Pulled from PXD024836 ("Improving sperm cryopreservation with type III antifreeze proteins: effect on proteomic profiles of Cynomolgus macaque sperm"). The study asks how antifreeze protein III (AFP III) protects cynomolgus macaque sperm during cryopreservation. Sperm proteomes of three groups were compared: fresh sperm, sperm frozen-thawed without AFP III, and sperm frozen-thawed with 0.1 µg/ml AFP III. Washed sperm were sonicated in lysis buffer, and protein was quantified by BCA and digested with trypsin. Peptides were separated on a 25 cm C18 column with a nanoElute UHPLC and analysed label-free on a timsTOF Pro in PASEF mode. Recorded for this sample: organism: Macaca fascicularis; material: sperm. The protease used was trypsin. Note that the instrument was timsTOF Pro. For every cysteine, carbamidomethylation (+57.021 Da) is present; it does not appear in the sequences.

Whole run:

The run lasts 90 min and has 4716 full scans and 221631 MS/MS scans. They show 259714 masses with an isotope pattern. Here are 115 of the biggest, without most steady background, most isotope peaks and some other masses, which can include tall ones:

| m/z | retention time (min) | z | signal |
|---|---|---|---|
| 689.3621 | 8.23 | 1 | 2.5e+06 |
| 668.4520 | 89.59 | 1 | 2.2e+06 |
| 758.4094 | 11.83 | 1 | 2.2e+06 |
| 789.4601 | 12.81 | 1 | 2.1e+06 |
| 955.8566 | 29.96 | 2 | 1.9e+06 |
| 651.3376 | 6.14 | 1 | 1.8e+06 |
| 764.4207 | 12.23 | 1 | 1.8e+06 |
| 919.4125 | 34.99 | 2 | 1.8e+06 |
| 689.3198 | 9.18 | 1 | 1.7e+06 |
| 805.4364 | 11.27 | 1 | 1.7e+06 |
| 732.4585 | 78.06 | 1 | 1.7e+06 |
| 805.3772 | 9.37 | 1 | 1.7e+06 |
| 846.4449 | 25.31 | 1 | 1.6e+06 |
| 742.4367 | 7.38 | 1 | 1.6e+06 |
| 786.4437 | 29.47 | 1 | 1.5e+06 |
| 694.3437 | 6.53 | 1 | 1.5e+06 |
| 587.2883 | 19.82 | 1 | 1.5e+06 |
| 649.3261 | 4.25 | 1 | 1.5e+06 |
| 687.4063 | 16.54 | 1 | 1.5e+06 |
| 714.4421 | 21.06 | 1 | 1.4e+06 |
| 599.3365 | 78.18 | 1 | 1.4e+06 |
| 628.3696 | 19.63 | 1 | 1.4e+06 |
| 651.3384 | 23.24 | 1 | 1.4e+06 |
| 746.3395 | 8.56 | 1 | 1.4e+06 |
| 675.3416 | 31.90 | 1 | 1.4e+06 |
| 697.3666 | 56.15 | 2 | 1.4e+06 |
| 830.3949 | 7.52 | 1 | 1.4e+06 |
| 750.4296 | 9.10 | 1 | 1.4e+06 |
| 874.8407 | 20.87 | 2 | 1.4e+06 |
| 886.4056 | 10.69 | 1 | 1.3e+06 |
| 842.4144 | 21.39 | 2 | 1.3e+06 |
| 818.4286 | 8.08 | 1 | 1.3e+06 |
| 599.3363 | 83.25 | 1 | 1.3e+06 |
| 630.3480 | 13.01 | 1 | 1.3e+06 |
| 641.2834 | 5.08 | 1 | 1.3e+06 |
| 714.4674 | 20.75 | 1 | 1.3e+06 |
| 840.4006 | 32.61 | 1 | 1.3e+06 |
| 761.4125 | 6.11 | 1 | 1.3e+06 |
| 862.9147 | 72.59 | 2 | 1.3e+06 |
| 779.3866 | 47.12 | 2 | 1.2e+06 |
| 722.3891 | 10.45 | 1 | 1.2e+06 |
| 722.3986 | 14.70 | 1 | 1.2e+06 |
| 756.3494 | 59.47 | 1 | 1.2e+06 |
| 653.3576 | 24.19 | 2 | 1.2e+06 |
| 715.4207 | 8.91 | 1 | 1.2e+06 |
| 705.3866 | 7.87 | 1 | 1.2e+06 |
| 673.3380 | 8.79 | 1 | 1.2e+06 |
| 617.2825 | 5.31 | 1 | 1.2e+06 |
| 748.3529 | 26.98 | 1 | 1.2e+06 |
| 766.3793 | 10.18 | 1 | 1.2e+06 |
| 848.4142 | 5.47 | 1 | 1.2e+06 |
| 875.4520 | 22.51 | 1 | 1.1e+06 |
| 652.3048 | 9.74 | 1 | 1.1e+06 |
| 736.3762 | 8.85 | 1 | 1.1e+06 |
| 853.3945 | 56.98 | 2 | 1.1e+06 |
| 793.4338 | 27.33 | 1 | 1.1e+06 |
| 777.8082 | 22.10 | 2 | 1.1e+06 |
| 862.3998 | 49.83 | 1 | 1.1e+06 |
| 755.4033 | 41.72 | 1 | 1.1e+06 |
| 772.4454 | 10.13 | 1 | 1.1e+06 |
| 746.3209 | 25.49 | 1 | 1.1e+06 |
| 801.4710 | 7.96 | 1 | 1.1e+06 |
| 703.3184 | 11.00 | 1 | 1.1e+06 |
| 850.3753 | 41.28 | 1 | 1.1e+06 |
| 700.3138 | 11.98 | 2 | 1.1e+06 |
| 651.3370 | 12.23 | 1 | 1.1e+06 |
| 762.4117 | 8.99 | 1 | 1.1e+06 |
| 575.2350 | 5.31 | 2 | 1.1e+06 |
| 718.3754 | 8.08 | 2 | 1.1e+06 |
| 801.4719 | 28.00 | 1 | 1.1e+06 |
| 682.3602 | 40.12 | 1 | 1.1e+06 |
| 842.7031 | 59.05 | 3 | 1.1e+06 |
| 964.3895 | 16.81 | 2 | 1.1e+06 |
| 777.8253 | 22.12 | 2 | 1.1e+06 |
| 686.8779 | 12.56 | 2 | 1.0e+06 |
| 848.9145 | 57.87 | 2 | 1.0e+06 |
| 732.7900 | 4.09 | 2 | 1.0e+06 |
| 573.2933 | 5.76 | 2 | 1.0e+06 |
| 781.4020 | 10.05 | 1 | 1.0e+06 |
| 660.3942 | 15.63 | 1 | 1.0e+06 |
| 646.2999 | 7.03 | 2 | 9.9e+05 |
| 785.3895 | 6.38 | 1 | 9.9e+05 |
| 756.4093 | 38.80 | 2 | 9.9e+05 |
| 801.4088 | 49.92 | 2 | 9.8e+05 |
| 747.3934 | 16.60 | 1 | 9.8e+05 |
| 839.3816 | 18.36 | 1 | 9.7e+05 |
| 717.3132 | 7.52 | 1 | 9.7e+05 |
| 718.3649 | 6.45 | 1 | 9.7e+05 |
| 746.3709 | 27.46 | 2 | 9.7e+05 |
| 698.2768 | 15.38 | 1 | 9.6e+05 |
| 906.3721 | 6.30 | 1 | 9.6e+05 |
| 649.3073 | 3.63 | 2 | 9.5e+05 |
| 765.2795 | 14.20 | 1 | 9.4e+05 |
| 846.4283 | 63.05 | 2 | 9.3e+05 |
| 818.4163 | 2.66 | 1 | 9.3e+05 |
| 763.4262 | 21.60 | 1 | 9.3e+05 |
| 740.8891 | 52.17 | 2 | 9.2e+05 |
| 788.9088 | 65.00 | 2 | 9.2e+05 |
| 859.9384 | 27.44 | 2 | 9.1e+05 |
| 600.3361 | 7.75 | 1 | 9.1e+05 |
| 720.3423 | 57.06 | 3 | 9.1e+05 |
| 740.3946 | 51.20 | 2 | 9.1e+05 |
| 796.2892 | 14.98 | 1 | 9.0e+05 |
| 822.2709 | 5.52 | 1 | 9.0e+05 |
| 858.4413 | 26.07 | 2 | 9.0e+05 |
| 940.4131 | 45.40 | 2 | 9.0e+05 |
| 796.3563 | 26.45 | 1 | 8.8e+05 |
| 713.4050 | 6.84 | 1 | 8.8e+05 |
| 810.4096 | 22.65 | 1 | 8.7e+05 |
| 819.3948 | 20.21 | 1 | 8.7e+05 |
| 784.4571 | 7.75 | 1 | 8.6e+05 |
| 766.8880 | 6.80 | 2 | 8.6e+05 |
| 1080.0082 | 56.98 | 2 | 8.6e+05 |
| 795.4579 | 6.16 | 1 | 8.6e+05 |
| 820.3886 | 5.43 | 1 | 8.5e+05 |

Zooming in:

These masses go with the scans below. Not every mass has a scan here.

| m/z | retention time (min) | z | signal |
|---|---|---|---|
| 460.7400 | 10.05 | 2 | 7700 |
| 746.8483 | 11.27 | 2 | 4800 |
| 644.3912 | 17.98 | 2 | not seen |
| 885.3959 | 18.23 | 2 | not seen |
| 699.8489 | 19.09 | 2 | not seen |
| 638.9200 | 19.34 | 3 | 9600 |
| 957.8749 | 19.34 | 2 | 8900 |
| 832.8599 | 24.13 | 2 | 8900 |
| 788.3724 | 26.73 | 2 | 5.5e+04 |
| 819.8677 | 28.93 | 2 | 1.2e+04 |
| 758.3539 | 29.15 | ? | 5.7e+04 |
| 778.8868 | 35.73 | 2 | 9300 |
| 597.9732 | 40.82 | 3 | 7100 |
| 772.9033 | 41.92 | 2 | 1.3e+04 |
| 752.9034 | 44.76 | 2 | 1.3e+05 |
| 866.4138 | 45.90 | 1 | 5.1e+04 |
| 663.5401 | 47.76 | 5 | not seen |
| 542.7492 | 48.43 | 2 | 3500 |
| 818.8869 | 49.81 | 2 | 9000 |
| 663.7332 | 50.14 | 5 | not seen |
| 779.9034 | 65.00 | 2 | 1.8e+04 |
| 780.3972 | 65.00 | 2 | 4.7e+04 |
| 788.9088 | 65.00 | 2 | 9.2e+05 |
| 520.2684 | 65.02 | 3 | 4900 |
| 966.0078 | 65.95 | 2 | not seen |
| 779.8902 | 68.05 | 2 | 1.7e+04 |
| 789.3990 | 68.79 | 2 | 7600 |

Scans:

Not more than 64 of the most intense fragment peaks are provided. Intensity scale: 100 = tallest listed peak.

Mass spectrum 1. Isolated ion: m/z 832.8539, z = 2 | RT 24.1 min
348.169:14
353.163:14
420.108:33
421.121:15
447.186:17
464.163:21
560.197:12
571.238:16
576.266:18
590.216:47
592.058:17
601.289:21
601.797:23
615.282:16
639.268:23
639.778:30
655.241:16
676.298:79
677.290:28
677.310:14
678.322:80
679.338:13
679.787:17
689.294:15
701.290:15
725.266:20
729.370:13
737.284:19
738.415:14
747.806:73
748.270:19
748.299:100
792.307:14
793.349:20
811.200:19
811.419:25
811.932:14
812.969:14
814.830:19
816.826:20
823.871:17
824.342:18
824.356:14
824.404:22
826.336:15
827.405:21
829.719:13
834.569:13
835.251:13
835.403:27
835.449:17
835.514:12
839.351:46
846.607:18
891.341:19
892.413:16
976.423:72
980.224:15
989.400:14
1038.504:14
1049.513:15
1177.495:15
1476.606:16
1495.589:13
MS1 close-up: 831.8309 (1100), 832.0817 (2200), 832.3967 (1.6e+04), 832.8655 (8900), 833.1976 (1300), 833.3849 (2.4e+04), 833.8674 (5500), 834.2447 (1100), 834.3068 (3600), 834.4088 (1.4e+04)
Annotated peaks:
y5 676.298
y6 839.351
y7 976.423
y10++ 639.268
y12++ 747.806
b6 590.216
b7 689.294
b8 826.336
b9 989.400
y12-H2O 1476.606
p-H2O++ 823.871
p-NH3++ 824.342
First choice: GICGSDVHYWEEGR
Chance of being right: 70%
Not ruled out: other (prob. 30%)

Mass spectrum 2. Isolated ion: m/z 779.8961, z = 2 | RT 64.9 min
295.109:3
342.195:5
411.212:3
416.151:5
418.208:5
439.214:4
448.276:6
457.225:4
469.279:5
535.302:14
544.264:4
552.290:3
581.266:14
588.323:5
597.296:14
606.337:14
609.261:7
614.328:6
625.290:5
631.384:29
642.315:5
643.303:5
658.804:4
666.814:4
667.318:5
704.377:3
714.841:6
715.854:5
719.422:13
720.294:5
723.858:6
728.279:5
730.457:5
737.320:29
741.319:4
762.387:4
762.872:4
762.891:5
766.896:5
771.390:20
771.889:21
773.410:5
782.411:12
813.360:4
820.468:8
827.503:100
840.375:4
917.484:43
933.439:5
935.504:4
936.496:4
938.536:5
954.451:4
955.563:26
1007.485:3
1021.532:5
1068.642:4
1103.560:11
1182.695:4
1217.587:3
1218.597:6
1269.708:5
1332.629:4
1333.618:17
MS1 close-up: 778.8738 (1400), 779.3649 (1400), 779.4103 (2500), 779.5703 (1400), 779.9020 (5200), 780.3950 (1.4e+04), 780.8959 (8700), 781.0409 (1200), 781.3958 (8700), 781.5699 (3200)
Annotated peaks:
y4 448.276
y5 535.302
y6 606.337
y7 719.422
y8 820.468
y9 917.484
y10 1103.560
y10++ 552.290
y11 1217.587
y12 1332.629
y12++ 666.814
b3 342.195
b5 642.315
b7 840.375
y6-H2O 588.323
y13-NH3++ 714.841
b4-NH3 439.214
b5-NH3 625.290
b9-NH3 1007.485
p-NH3++ 771.390
internal DNW 416.151
y12++ 13C 667.318
p-NH3++ 13C 771.889
First choice: LLDNWD[Dehydrated]TLASTLSK
Chance of being right: 85%
Not ruled out: other (prob. 15%)

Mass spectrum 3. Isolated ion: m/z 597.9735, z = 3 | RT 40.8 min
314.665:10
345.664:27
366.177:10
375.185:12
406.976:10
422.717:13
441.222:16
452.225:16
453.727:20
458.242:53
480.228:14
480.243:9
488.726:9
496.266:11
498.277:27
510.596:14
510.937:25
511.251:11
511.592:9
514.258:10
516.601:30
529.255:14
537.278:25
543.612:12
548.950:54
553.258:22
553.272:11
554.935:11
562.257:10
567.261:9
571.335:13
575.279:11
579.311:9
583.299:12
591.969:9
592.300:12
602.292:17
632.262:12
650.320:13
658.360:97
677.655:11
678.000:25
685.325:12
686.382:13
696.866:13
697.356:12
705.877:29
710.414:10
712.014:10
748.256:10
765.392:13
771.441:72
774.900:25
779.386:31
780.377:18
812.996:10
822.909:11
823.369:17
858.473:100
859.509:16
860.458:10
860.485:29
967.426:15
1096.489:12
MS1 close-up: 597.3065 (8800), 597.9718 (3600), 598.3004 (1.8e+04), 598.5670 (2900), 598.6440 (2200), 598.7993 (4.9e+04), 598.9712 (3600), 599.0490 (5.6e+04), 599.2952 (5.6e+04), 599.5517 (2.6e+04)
Annotated peaks:
y3 458.242
y4 571.335
y5 658.360
y6 771.441
y7 858.473
y8++ 498.277
y12++ 705.877
y13+++ 516.601
b9++ 511.251
y3-NH3 441.222
y12-H2O++ 696.866
y12-NH3++ 697.356
y13-H2O++ 765.392
b7-H2O 779.386
b7-NH3 780.377
b11-H2O++ 602.292
p-H2O+++ 591.969
p-NH3+++ 592.300
internal HSNL 452.225
internal PHSNLT 650.320
First choice: FPHSNLTHSLSLPWR
Chance of being right: 99%

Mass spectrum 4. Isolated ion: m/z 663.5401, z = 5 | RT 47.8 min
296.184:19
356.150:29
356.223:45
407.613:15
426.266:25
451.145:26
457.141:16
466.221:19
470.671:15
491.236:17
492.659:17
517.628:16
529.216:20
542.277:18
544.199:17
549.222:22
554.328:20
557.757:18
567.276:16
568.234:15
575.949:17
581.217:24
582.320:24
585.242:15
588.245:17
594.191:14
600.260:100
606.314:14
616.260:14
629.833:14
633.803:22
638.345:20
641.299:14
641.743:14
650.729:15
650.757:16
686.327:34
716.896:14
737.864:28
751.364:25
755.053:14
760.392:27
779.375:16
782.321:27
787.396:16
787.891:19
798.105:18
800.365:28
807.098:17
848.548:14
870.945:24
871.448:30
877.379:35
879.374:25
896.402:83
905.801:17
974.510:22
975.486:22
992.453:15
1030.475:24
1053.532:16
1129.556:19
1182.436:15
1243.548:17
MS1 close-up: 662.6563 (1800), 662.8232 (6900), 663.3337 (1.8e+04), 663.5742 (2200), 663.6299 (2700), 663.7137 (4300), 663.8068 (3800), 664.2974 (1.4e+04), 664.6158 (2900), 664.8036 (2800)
Annotated peaks:
y5 600.260
y8 896.402
y13++ 737.864
y14++ 787.396
b3 356.223
b5 582.320
b8 1030.475
b9 1129.556
b15++ 870.945
y6-NH3++ 356.150
y7-NH3 782.321
y8-NH3 879.374
y9-NH3 992.453
y11-NH3 1243.548
b6-NH3 751.364
a5 554.328
internal VKPT 426.266
internal PAQACG 585.242
y14++ 13C 787.891
b15++ 13C 871.448
First choice: KLNPEWFDVKPTVGEVTLNHLPAQACGHR
Chance of being right: 90%

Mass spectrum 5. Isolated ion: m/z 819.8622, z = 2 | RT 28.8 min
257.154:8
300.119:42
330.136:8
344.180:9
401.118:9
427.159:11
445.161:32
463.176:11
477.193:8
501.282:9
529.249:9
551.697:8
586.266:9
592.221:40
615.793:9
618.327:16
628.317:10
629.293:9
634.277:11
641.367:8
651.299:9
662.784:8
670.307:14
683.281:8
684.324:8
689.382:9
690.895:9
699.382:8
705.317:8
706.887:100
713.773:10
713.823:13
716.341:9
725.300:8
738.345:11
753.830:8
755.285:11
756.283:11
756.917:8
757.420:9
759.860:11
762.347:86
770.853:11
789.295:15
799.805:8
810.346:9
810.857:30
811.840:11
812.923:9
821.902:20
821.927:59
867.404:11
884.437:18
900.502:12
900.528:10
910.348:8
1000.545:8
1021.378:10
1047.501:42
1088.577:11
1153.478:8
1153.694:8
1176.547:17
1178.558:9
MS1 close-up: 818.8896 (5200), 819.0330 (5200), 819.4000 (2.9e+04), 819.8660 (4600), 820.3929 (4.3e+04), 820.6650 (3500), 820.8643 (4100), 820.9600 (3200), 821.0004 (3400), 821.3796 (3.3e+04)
Annotated peaks:
y7 884.437
y8 1047.501
y9 1176.547
y10++ 670.307
y11++ 713.823
y12++ 762.347
b3 300.119
b4 463.176
b5 592.221
b6 755.285
b8 1021.378
y7-NH3 867.404
y11-NH3++ 705.317
y12-NH3++ 753.830
b4-H2O 445.161
p-H2O++ 810.857
internal TEL 344.180
internal PSYE 477.193
First choice: DPSYEYEHTELQK
Chance of being right: 99%

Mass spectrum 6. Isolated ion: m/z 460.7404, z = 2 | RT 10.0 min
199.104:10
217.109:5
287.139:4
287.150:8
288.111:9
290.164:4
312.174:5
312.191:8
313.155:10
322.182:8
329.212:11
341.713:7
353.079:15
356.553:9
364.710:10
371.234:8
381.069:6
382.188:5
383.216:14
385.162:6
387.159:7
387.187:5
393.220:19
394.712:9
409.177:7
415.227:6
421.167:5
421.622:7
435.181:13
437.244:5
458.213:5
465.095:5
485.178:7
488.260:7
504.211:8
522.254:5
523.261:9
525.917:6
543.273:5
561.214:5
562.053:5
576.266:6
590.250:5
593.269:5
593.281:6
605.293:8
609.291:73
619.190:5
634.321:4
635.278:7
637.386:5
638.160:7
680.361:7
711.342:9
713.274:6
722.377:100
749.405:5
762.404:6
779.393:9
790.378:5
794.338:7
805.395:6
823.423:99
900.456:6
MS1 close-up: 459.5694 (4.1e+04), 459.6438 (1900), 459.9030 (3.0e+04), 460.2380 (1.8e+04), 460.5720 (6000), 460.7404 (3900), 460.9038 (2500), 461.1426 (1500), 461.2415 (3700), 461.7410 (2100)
Annotated peaks:
y2 322.182
y3 393.220
y4 522.254
y5 609.291
y6 722.377
y7 823.423
b2 199.104
b3 312.191
y7-H2O 805.395
internal SEAF 435.181
First choice: PTLSEAFR
Chance of being right: 95%

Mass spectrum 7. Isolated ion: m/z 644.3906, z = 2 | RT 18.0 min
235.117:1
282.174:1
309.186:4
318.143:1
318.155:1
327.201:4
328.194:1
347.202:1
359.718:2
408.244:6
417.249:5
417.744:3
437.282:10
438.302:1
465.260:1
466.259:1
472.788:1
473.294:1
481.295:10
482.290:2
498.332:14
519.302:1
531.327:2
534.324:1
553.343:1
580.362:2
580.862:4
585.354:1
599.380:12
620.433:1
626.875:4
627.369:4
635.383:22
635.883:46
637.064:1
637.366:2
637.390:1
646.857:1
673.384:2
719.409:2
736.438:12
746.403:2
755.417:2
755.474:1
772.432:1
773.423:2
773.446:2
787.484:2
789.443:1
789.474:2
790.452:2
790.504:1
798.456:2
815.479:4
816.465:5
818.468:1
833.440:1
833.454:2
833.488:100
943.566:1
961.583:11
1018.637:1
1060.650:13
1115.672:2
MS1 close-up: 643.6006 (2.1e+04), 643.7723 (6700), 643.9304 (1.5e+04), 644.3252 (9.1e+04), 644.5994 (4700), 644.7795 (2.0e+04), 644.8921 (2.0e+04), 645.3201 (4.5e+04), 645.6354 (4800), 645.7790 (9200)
Annotated peaks:
y4 498.332
y5 599.380
y6 736.438
y7 833.488
y7++ 417.249
y8 961.583
y8++ 481.295
y9 1060.650
y10++ 580.362
b3 327.201
b7 790.452
y6-NH3 719.409
y6-H2O++ 359.718
y7-H2O 815.479
y7-NH3 816.465
y7-H2O++ 408.244
y8-H2O 943.566
b3-H2O 309.186
b4-H2O 437.282
b7-H2O 772.432
b7-NH3 773.423
p-H2O++ 635.383
p-NH3++ 635.883
internal PH 235.117
First choice: QVVKPHTPLIR
Chance of being right: 99%

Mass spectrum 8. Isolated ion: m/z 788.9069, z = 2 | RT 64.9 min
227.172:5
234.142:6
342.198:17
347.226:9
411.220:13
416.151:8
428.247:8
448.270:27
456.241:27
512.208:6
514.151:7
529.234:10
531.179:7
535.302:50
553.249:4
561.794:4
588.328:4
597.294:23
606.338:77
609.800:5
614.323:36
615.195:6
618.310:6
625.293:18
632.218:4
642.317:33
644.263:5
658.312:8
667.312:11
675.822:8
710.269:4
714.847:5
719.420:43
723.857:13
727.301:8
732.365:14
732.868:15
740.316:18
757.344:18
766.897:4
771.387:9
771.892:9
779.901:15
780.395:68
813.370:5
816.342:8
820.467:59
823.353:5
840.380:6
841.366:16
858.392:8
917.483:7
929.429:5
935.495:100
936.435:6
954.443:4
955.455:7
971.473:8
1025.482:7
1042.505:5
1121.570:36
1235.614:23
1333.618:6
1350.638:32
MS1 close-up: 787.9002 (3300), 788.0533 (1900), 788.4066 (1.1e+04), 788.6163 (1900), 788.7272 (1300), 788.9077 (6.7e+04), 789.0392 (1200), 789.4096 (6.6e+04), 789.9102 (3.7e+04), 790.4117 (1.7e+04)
Compared with scan 2, the neutral mass is about 18.02 Da heavier. The peaks in common include scan 2's b3, b5, y4, y5, y6, y7 and y8. Moved by the same mass: scan 2's b7 to 858.392, y9 to 935.495, y10 to 1121.570, y11 to 1235.614, y12 to 1350.638.
Annotated peaks:
y2 234.142
y3 347.226
y4 448.270
y5 535.302
y6 606.338
y7 719.420
y8 820.467
y9 935.495
y10 1121.570
y11 1235.614
y11++ 618.310
y12 1350.638
y12++ 675.822
y13++ 732.365
b2 227.172
b3 342.198
b4 456.241
b5 642.317
b6 757.344
b7 858.392
b8 971.473
b9 1042.505
y6-H2O 588.328
y9-H2O 917.483
y11-NH3++ 609.800
y12-NH3 1333.618
y12-NH3++ 667.312
y13-NH3++ 723.857
b5-NH3 625.293
b6-NH3 740.316
b7-H2O 840.380
b7-NH3 841.366
b8-NH3 954.443
b9-NH3 1025.482
a4 428.247
a5 614.323
p-H2O++ 779.901
p-NH3++ 780.395
internal DNW 416.151
internal LDNW 529.234
internal DNWD 531.179
y13++ 13C 732.868
First choice: LLDNWDTLASTLSK
Chance of being right: 99%

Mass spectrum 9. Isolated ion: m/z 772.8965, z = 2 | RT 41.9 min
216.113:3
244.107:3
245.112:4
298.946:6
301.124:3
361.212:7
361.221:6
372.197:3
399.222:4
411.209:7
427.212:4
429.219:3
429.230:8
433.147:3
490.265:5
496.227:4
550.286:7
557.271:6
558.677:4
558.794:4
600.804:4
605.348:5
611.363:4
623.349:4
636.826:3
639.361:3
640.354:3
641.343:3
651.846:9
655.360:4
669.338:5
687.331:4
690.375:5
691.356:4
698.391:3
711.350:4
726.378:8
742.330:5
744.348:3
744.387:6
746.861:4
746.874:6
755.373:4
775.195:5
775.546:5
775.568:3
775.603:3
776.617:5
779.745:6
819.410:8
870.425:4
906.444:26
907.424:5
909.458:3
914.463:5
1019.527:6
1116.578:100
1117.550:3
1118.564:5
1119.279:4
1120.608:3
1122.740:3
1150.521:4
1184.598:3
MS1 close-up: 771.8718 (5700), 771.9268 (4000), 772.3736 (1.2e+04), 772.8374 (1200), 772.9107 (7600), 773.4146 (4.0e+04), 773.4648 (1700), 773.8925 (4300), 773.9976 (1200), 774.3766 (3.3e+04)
Annotated peaks:
y3 361.221
y4 490.265
y6 690.375
y7 819.410
y8 906.444
y9 1019.527
y10 1116.578
y10++ 558.794
y13++ 744.387
b2 244.107
b3 301.124
b4 429.230
b6 639.361
b7 726.378
b11 1184.598
y10-NH3++ 550.286
b4-H2O 411.209
a2 216.113
a6 611.363
a7 698.391
First choice: GWGKPISESLESVR
Chance of being right: 99%

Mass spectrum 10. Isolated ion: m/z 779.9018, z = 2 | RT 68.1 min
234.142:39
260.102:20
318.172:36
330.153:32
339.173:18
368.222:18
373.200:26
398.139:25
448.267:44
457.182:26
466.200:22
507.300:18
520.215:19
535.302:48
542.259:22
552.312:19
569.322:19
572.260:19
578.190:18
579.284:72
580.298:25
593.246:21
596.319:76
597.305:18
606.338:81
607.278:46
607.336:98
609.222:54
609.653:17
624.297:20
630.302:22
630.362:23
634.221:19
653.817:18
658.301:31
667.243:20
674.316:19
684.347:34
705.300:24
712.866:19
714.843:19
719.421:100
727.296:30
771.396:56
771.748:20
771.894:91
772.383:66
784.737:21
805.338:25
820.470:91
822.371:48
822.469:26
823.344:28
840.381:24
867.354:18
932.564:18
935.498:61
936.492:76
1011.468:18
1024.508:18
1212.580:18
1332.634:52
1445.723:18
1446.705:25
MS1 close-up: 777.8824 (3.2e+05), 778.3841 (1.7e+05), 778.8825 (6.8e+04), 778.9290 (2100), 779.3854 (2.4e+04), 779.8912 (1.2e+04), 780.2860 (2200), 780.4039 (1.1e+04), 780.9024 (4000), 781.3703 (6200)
Same precursor as scan 2, but 3 min later. A modification may sit on another residue here, which would move the fragments between the two sites. Shared peaks include that scan's b7, y4, y5, y6, y7, y8 and y12.
Annotated peaks:
y2 234.142
y4 448.267
y5 535.302
y6 606.338
y7 719.421
y8 820.470
y9 935.498
y12 1332.634
y13 1445.723
b5 624.297
b7 840.381
b9 1024.508
b11 1212.580
y12-NH3++ 658.301
y13-NH3++ 714.843
b5-NH3 607.278
b7-H2O 822.371
b7-NH3 823.344
p-NH3++ 771.396
internal D[Dehydrated]NW 398.139
p-NH3++ 13C 771.894
First choice: LLD[Dehydrated]NWDTLASTLSK
Chance of being right: 85%
Not ruled out: other (prob. 15%)

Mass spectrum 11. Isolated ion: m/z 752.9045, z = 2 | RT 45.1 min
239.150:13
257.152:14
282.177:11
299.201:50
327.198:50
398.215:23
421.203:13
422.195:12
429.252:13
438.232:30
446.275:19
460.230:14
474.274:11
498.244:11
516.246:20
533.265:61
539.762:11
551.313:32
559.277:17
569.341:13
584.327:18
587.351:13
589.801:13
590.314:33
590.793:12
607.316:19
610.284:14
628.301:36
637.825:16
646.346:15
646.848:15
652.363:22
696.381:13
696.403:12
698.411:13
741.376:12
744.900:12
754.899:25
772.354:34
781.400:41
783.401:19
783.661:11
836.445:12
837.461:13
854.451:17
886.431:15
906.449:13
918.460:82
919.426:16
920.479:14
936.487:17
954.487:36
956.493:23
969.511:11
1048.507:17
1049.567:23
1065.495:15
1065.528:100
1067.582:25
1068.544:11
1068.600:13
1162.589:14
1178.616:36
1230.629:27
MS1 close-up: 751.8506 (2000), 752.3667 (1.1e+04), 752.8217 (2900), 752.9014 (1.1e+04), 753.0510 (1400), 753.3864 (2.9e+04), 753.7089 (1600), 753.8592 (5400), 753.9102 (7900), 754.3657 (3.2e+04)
Annotated peaks:
y3 438.232
y4 551.313
y5 652.363
y6 781.400
y7 918.460
y8 1065.528
y8++ 533.265
y9 1178.616
y9++ 589.801
y10++ 646.346
b4 327.198
b6 587.351
b9 954.487
b10 1067.582
b11 1230.629
y3-NH3 421.203
y8-NH3 1048.507
y10-NH3++ 637.825
b6-H2O 569.341
b9-H2O 936.487
b10-H2O 1049.567
internal LFH 398.215
y10++ 13C 646.848
First choice: GGVILFHETLYQK
Chance of being right: 99%

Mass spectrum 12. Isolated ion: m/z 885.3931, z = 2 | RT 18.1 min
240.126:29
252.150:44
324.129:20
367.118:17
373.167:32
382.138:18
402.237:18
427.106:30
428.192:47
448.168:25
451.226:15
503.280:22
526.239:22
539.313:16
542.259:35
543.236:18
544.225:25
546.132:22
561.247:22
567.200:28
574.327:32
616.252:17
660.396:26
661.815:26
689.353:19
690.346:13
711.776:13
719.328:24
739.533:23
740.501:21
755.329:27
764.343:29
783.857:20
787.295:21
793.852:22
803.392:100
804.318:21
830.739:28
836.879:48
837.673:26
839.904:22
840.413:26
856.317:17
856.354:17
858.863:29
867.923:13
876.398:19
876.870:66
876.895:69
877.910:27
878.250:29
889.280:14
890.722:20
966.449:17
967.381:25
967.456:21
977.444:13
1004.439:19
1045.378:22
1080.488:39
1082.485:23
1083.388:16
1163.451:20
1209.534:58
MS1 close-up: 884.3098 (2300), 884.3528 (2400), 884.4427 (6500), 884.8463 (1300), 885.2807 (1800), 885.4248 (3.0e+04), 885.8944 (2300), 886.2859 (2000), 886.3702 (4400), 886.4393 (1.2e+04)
Annotated peaks:
y3 402.237
y4 503.280
y5 574.327
y6 689.353
y7 803.392
y8 966.449
y9 1080.488
y10 1209.534
y11++ 661.815
y12++ 719.328
b5 448.168
b6 561.247
b8 804.318
b9 967.381
b6-H2O 543.236
b8-NH3 787.295
p-H2O++ 876.398
p-NH3++ 876.895
internal SGDI 373.167
First choice: TSSGDIENYNDATQVR
Chance of being right: 99%

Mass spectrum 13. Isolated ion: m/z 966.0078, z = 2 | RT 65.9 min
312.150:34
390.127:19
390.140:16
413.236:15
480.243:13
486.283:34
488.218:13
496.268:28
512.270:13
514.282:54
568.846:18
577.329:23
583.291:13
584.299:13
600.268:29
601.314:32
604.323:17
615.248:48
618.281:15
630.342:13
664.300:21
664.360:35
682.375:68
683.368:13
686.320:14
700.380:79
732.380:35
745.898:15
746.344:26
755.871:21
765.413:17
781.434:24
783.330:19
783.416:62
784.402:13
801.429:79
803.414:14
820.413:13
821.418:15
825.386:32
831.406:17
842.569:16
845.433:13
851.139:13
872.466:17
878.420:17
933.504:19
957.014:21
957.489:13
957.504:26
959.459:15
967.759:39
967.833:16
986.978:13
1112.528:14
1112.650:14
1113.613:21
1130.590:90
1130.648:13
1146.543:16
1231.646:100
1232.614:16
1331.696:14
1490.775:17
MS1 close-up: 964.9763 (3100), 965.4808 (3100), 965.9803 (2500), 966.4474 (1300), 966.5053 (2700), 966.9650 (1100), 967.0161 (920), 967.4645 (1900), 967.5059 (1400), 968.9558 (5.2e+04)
Annotated peaks:
y5 604.323
y6 732.380
y10 1130.590
y11 1231.646
b5 514.282
b6 601.314
b7 700.380
b8 801.429
b3-H2O 312.150
b5-H2O 496.268
b7-H2O 682.375
b8-H2O 783.416
p-H2O++ 957.014
p-NH3++ 957.504
internal TPTL 413.236
First choice: ELSLASVTPTLSQLTDQK
Chance of being right: 90%

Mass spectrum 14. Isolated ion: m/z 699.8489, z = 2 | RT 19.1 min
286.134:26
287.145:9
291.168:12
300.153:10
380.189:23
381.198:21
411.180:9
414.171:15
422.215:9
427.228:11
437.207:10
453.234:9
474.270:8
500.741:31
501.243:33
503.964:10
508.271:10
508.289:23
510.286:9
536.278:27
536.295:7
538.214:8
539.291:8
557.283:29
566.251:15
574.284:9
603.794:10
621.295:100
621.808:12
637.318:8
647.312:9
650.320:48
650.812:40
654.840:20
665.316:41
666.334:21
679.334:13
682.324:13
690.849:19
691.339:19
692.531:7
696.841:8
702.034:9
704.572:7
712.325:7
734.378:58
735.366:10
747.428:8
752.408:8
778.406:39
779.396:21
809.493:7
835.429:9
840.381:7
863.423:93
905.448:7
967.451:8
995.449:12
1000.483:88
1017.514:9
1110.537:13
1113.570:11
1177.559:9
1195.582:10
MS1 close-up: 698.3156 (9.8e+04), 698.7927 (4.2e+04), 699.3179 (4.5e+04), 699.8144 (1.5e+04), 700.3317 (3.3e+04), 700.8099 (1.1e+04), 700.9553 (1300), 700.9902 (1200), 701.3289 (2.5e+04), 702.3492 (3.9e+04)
Annotated peaks:
y3 291.168
y6 621.295
y7 734.378
y8 863.423
y9 1000.483
y9++ 500.741
y10 1113.570
y10++ 557.283
y11++ 621.808
y12++ 650.320
b3 286.134
b5 536.278
b6 665.316
b7 778.406
b8 835.429
b9 995.449
b11 1195.582
b6-H2O 647.312
b11-H2O 1177.559
a5 508.289
p-H2O++ 690.849
p-NH3++ 691.339
internal GEI 300.153
internal EIH 380.189
y9++ 13C 501.243
First choice: VGEIHEIGCLSGK
Chance of being right: 99%

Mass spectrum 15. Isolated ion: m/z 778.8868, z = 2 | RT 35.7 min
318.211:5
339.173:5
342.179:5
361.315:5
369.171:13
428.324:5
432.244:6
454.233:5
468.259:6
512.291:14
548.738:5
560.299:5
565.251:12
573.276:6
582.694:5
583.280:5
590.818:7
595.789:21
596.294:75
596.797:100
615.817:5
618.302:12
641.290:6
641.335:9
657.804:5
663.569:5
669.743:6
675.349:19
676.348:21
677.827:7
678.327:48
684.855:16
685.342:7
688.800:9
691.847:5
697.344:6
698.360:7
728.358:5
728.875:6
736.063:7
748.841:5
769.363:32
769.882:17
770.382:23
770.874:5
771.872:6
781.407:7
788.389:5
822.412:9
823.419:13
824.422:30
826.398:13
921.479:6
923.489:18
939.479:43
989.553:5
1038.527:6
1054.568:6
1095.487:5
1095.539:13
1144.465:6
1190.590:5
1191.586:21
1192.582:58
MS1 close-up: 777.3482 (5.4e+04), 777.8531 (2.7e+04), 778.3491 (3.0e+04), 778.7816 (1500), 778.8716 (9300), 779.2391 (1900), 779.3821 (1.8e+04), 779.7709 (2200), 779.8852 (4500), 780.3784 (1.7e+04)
Annotated peaks:
y4 432.244
y5 560.299
y6 697.344
y7 826.398
y8 939.479
y10++ 590.818
y11++ 641.335
y12++ 684.855
y13++ 728.358
b6 618.302
y8-H2O 921.479
y12-NH3++ 676.348
p-H2O++ 769.882
p-NH3++ 770.382
First choice: TSSTQILEHQDAVK
Chance of being right: 99%

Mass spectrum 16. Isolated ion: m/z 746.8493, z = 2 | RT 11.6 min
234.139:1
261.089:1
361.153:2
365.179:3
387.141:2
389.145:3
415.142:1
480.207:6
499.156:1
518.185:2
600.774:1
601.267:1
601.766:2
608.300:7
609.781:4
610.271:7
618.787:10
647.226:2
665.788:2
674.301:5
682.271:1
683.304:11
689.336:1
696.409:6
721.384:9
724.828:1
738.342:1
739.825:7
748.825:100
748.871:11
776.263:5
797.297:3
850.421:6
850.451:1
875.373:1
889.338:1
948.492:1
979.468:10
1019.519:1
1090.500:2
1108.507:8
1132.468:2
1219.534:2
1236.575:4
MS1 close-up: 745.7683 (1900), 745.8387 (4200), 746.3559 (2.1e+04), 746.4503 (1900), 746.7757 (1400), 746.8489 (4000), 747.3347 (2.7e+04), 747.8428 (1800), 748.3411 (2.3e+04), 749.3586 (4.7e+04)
Annotated peaks:
y7 696.409
y9 948.492
y10 1019.519
y14++ 689.336
b7 682.271
b8 797.297
b12++ 609.781
b12-H2O++ 600.774
b12-NH3++ 601.267
p-NH3++ 738.342
b12-NH3++ 13C 601.766
First choice: DTAADAHDPARPGAK
Chance of being right: 75%
Not ruled out: other (prob. 25%)

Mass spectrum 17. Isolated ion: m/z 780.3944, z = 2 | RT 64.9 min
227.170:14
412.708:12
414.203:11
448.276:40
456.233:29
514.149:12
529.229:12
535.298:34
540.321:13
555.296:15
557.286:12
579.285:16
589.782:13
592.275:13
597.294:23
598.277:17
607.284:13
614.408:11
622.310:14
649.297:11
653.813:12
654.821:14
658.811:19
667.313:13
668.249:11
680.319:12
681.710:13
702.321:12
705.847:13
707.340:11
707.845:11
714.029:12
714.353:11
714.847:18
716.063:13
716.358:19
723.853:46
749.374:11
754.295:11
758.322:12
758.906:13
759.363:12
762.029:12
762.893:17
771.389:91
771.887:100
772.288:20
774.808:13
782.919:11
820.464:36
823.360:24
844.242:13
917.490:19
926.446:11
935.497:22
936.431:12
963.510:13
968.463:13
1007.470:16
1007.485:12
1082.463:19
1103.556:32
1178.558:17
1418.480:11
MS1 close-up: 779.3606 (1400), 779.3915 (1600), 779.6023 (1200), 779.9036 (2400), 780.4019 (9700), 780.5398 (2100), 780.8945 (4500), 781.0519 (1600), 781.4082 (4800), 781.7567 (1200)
Annotated peaks:
y4 448.276
y5 535.298
y8 820.464
y9 935.497
y12++ 667.313
y13++ 723.853
b2 227.170
y9-H2O 917.490
y10-H2O 1103.556
y12-NH3++ 658.811
y13-H2O++ 714.847
b5-H2O 607.284
b7-H2O 823.360
b8-H2O 936.431
b9-H2O 1007.485
p-H2O++ 771.389
p-NH3++ 771.887
internal DN[Ammonia-loss]WD 514.149
First choice: LLDN[Ammonia-loss]WDTLASTLSK
Chance of being right: 35%
Not ruled out: other (prob. 65%)

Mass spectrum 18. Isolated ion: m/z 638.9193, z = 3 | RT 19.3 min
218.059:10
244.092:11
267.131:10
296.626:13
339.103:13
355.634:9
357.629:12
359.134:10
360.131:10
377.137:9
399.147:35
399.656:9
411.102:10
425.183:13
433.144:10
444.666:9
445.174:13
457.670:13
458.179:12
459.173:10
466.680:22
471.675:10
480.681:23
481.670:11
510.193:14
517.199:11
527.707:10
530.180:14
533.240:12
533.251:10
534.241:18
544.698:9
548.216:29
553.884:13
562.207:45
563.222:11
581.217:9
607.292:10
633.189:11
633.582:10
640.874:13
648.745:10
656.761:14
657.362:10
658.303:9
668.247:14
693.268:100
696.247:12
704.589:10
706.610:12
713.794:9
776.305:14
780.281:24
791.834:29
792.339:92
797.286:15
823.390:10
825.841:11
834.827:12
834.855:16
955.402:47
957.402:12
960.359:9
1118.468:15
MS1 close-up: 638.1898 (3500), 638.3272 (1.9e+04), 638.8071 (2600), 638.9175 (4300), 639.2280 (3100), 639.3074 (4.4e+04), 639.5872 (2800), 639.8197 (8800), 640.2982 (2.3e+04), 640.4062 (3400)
Annotated peaks:
y4 533.251
y4++ 267.131
y5 693.268
y6 792.339
y7 955.402
y8 1118.468
b6 696.247
b7 797.286
b7++ 399.147
b8 960.359
b8++ 480.681
b9++ 562.207
y11-NH3++ 713.794
y13-NH3++ 825.841
b8-H2O++ 471.675
a6 668.247
internal CG 218.059
internal GWD 359.134
First choice: SCSHSHTYYVCGWDR
Chance of being right: 90%

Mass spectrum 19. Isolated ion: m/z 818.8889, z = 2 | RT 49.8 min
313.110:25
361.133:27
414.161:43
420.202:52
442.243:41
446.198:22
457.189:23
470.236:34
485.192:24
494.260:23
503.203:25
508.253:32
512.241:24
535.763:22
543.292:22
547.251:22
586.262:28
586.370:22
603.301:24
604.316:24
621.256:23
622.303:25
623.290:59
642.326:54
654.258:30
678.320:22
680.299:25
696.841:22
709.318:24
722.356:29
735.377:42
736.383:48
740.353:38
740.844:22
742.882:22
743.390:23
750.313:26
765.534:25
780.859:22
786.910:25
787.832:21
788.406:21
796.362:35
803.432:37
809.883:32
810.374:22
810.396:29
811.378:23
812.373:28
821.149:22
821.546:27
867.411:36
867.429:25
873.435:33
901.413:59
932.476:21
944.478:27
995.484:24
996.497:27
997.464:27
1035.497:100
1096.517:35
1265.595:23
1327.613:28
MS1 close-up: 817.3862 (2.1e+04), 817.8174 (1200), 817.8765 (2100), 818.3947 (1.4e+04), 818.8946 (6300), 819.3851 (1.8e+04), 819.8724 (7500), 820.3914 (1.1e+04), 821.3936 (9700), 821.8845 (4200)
Annotated peaks:
y4 420.202
y6 622.303
y7 735.377
y9 1035.497
y11++ 603.301
b4 361.133
b6 503.203
b10++ 508.253
b5-H2O 414.161
b6-H2O 485.192
b10-H2O 997.464
p-H2O++ 809.883
p-NH3++ 810.374
First choice: GTSDAAVYHLTTDGTK
Chance of being right: 55%
Not ruled out: other (prob. 45%)

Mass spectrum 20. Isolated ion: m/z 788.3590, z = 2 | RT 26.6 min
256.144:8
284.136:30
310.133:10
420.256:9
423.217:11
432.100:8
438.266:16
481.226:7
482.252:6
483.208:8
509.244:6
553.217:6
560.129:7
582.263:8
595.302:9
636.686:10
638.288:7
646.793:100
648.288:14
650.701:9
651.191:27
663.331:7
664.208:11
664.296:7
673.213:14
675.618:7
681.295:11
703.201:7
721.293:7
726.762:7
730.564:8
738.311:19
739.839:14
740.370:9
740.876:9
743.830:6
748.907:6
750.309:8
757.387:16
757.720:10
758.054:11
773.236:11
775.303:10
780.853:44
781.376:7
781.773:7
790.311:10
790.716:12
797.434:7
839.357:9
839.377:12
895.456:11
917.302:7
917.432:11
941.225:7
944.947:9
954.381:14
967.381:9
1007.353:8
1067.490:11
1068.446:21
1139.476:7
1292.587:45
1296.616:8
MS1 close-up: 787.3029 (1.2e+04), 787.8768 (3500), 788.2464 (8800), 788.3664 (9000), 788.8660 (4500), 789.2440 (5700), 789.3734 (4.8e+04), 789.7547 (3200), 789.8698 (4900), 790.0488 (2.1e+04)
Annotated peaks:
y7 681.295
y8 738.311
y9 839.377
y10 954.381
y11 1067.490
y13 1292.587
y13++ 646.793
y14++ 739.839
b2 284.136
b4 509.244
y8-NH3 721.293
y13-NH3++ 638.288
a2 256.144
First choice: PWPQLDTGSSESSGK
Chance of being right: 85%
Not ruled out: other (prob. 15%)

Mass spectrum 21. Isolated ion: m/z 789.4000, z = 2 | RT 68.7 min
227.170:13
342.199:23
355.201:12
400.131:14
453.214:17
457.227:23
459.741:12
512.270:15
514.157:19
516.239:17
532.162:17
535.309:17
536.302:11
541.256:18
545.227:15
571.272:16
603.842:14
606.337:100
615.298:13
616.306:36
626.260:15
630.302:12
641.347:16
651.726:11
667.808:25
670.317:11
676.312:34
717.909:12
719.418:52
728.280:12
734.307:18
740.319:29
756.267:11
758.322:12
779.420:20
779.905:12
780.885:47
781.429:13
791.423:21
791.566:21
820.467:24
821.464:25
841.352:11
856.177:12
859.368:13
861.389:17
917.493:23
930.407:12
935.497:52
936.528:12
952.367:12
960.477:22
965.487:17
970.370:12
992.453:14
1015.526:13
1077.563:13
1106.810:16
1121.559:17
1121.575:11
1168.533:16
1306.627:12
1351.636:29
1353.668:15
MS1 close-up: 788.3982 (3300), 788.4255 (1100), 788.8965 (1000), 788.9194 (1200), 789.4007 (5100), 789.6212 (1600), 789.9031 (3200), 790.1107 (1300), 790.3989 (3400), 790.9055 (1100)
Compared with scan 8, the neutral mass is about 0.99 Da heavier. Shared peaks include scan 8's b2, b3, y5, y6, y7, y8, y9 and y10. Moved by the same mass, divided by the ion's charge: scan 8's b4 to 457.227, b6 to 758.322, b7 to 859.368, y12 to 1351.636, y12++ to 676.312.
Annotated peaks:
y5 535.309
y6 606.337
y7 719.418
y8 820.467
y9 935.497
y10 1121.575
y12 1351.636
y12++ 676.312
b2 227.170
b3 342.199
b4 457.227
b6 758.322
b7 859.368
y9-H2O 917.493
y9-NH3++ 459.741
y12-NH3++ 667.808
b6-H2O 740.319
b7-H2O 841.352
p-NH3++ 780.885
internal WDTL 516.239
internal DN[Deamidated]WD 532.162
y8 13C 821.464
First choice: LLDN[Deamidated]WDTLASTLSK
Chance of being right: 99%

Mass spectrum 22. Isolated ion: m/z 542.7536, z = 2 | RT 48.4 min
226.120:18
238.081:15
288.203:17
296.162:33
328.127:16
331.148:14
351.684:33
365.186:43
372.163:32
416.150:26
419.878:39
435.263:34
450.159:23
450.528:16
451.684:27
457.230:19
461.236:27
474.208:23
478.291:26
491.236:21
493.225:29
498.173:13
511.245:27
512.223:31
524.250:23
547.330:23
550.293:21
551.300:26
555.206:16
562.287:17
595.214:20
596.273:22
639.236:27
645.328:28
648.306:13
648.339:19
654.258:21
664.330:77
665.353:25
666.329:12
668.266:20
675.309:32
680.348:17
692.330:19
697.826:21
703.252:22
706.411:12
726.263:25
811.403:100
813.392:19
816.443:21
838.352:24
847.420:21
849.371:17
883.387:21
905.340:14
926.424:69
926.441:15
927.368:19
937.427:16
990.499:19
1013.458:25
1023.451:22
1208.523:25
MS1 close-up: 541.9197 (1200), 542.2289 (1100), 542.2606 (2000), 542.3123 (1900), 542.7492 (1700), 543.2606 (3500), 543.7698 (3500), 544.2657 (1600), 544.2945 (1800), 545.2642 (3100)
Annotated peaks:
y2 288.203
y3 435.263
y4 550.293
y5 664.330
y6 811.403
y7 926.441
y8 1013.458
First choice: ASDFNDFIR
Chance of being right: 99%

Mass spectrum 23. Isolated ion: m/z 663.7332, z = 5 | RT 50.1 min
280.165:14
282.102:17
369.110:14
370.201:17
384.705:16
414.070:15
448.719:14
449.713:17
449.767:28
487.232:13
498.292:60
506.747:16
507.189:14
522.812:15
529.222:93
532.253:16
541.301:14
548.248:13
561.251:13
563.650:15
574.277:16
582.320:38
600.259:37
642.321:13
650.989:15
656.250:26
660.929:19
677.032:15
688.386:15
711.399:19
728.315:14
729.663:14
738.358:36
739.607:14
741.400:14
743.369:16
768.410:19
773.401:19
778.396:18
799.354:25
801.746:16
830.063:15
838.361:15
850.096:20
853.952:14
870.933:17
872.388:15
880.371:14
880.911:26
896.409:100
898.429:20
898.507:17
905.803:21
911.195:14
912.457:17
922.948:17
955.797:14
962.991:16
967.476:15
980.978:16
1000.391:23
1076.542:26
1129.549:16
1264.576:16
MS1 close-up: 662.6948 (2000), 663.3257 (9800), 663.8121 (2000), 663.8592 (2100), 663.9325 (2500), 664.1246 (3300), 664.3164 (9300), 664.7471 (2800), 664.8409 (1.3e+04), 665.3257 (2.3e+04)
Compared with scan 4, the neutral mass is about 0.97 Da heavier. The peaks in common include scan 4's b5, b9, b15++, y5 and y8. Moved by the same mass, divided by the ion's charge: scan 4's y13++ to 738.358.
Annotated peaks:
y4 529.222
y5 600.259
y6 728.315
y7 799.354
y8 896.409
y8++ 448.719
y13++ 738.358
y16++ 880.911
y18++ 980.978
b5 582.320
b6 768.410
b6++ 384.705
b9 1129.549
b15++ 870.933
b24+++ 905.803
b7-NH3 898.429
b8-H2O++ 506.747
b19-NH3++ 1076.542
internal WFDV 548.248
First choice: KLNPEWFDVKPTVGEVTLN[Deamidated]HLPAQACGHR
Chance of being right: 75%
Not ruled out: other (prob. 25%)

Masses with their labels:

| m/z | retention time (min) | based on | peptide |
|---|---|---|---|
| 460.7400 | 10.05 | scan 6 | PTLSEAFR |
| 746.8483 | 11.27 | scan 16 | DTAADAHDPARPGAK (uncertain) |
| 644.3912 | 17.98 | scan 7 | QVVKPHTPLIR |
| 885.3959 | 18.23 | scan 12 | TSSGDIENYNDATQVR |
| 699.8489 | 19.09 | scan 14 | VGEIHEIGCLSGK |
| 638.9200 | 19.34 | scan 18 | SCSHSHTYYVCGWDR |
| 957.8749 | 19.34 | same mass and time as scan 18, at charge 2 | SCSHSHTYYVCGWDR |
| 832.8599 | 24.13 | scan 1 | GICGSDVHYWEEGR (uncertain) |
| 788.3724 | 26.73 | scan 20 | PWPQLDTGSSESSGK |
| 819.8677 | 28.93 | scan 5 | DPSYEYEHTELQK |
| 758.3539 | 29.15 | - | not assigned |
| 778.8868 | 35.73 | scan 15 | TSSTQILEHQDAVK |
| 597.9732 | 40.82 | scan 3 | FPHSNLTHSLSLPWR |
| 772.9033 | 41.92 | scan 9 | GWGKPISESLESVR |
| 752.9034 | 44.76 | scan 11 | GGVILFHETLYQK |
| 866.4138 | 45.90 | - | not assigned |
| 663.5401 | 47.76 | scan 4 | KLNPEWFDVKPTVGEVTLNHLPAQACGHR |
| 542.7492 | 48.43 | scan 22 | ASDFNDFIR |
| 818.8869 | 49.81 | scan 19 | GTSDAAVYHLTTDGTK (uncertain) |
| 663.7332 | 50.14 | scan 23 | KLNPEWFDVKPTVGEVTLN[Deamidated]HLPAQACGHR (uncertain) |
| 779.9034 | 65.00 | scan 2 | LLDNWD[Dehydrated]TLASTLSK |
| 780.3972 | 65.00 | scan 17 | LLDN[Ammonia-loss]WDTLASTLSK (only a guess) |
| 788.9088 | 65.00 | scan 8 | LLDNWDTLASTLSK |
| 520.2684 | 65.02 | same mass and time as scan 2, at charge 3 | LLDNWD[Dehydrated]TLASTLSK |
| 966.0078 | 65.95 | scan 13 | ELSLASVTPTLSQLTDQK |
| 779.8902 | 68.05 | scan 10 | LLD[Dehydrated]NWDTLASTLSK |
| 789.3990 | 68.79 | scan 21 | LLDN[Deamidated]WDTLASTLSK |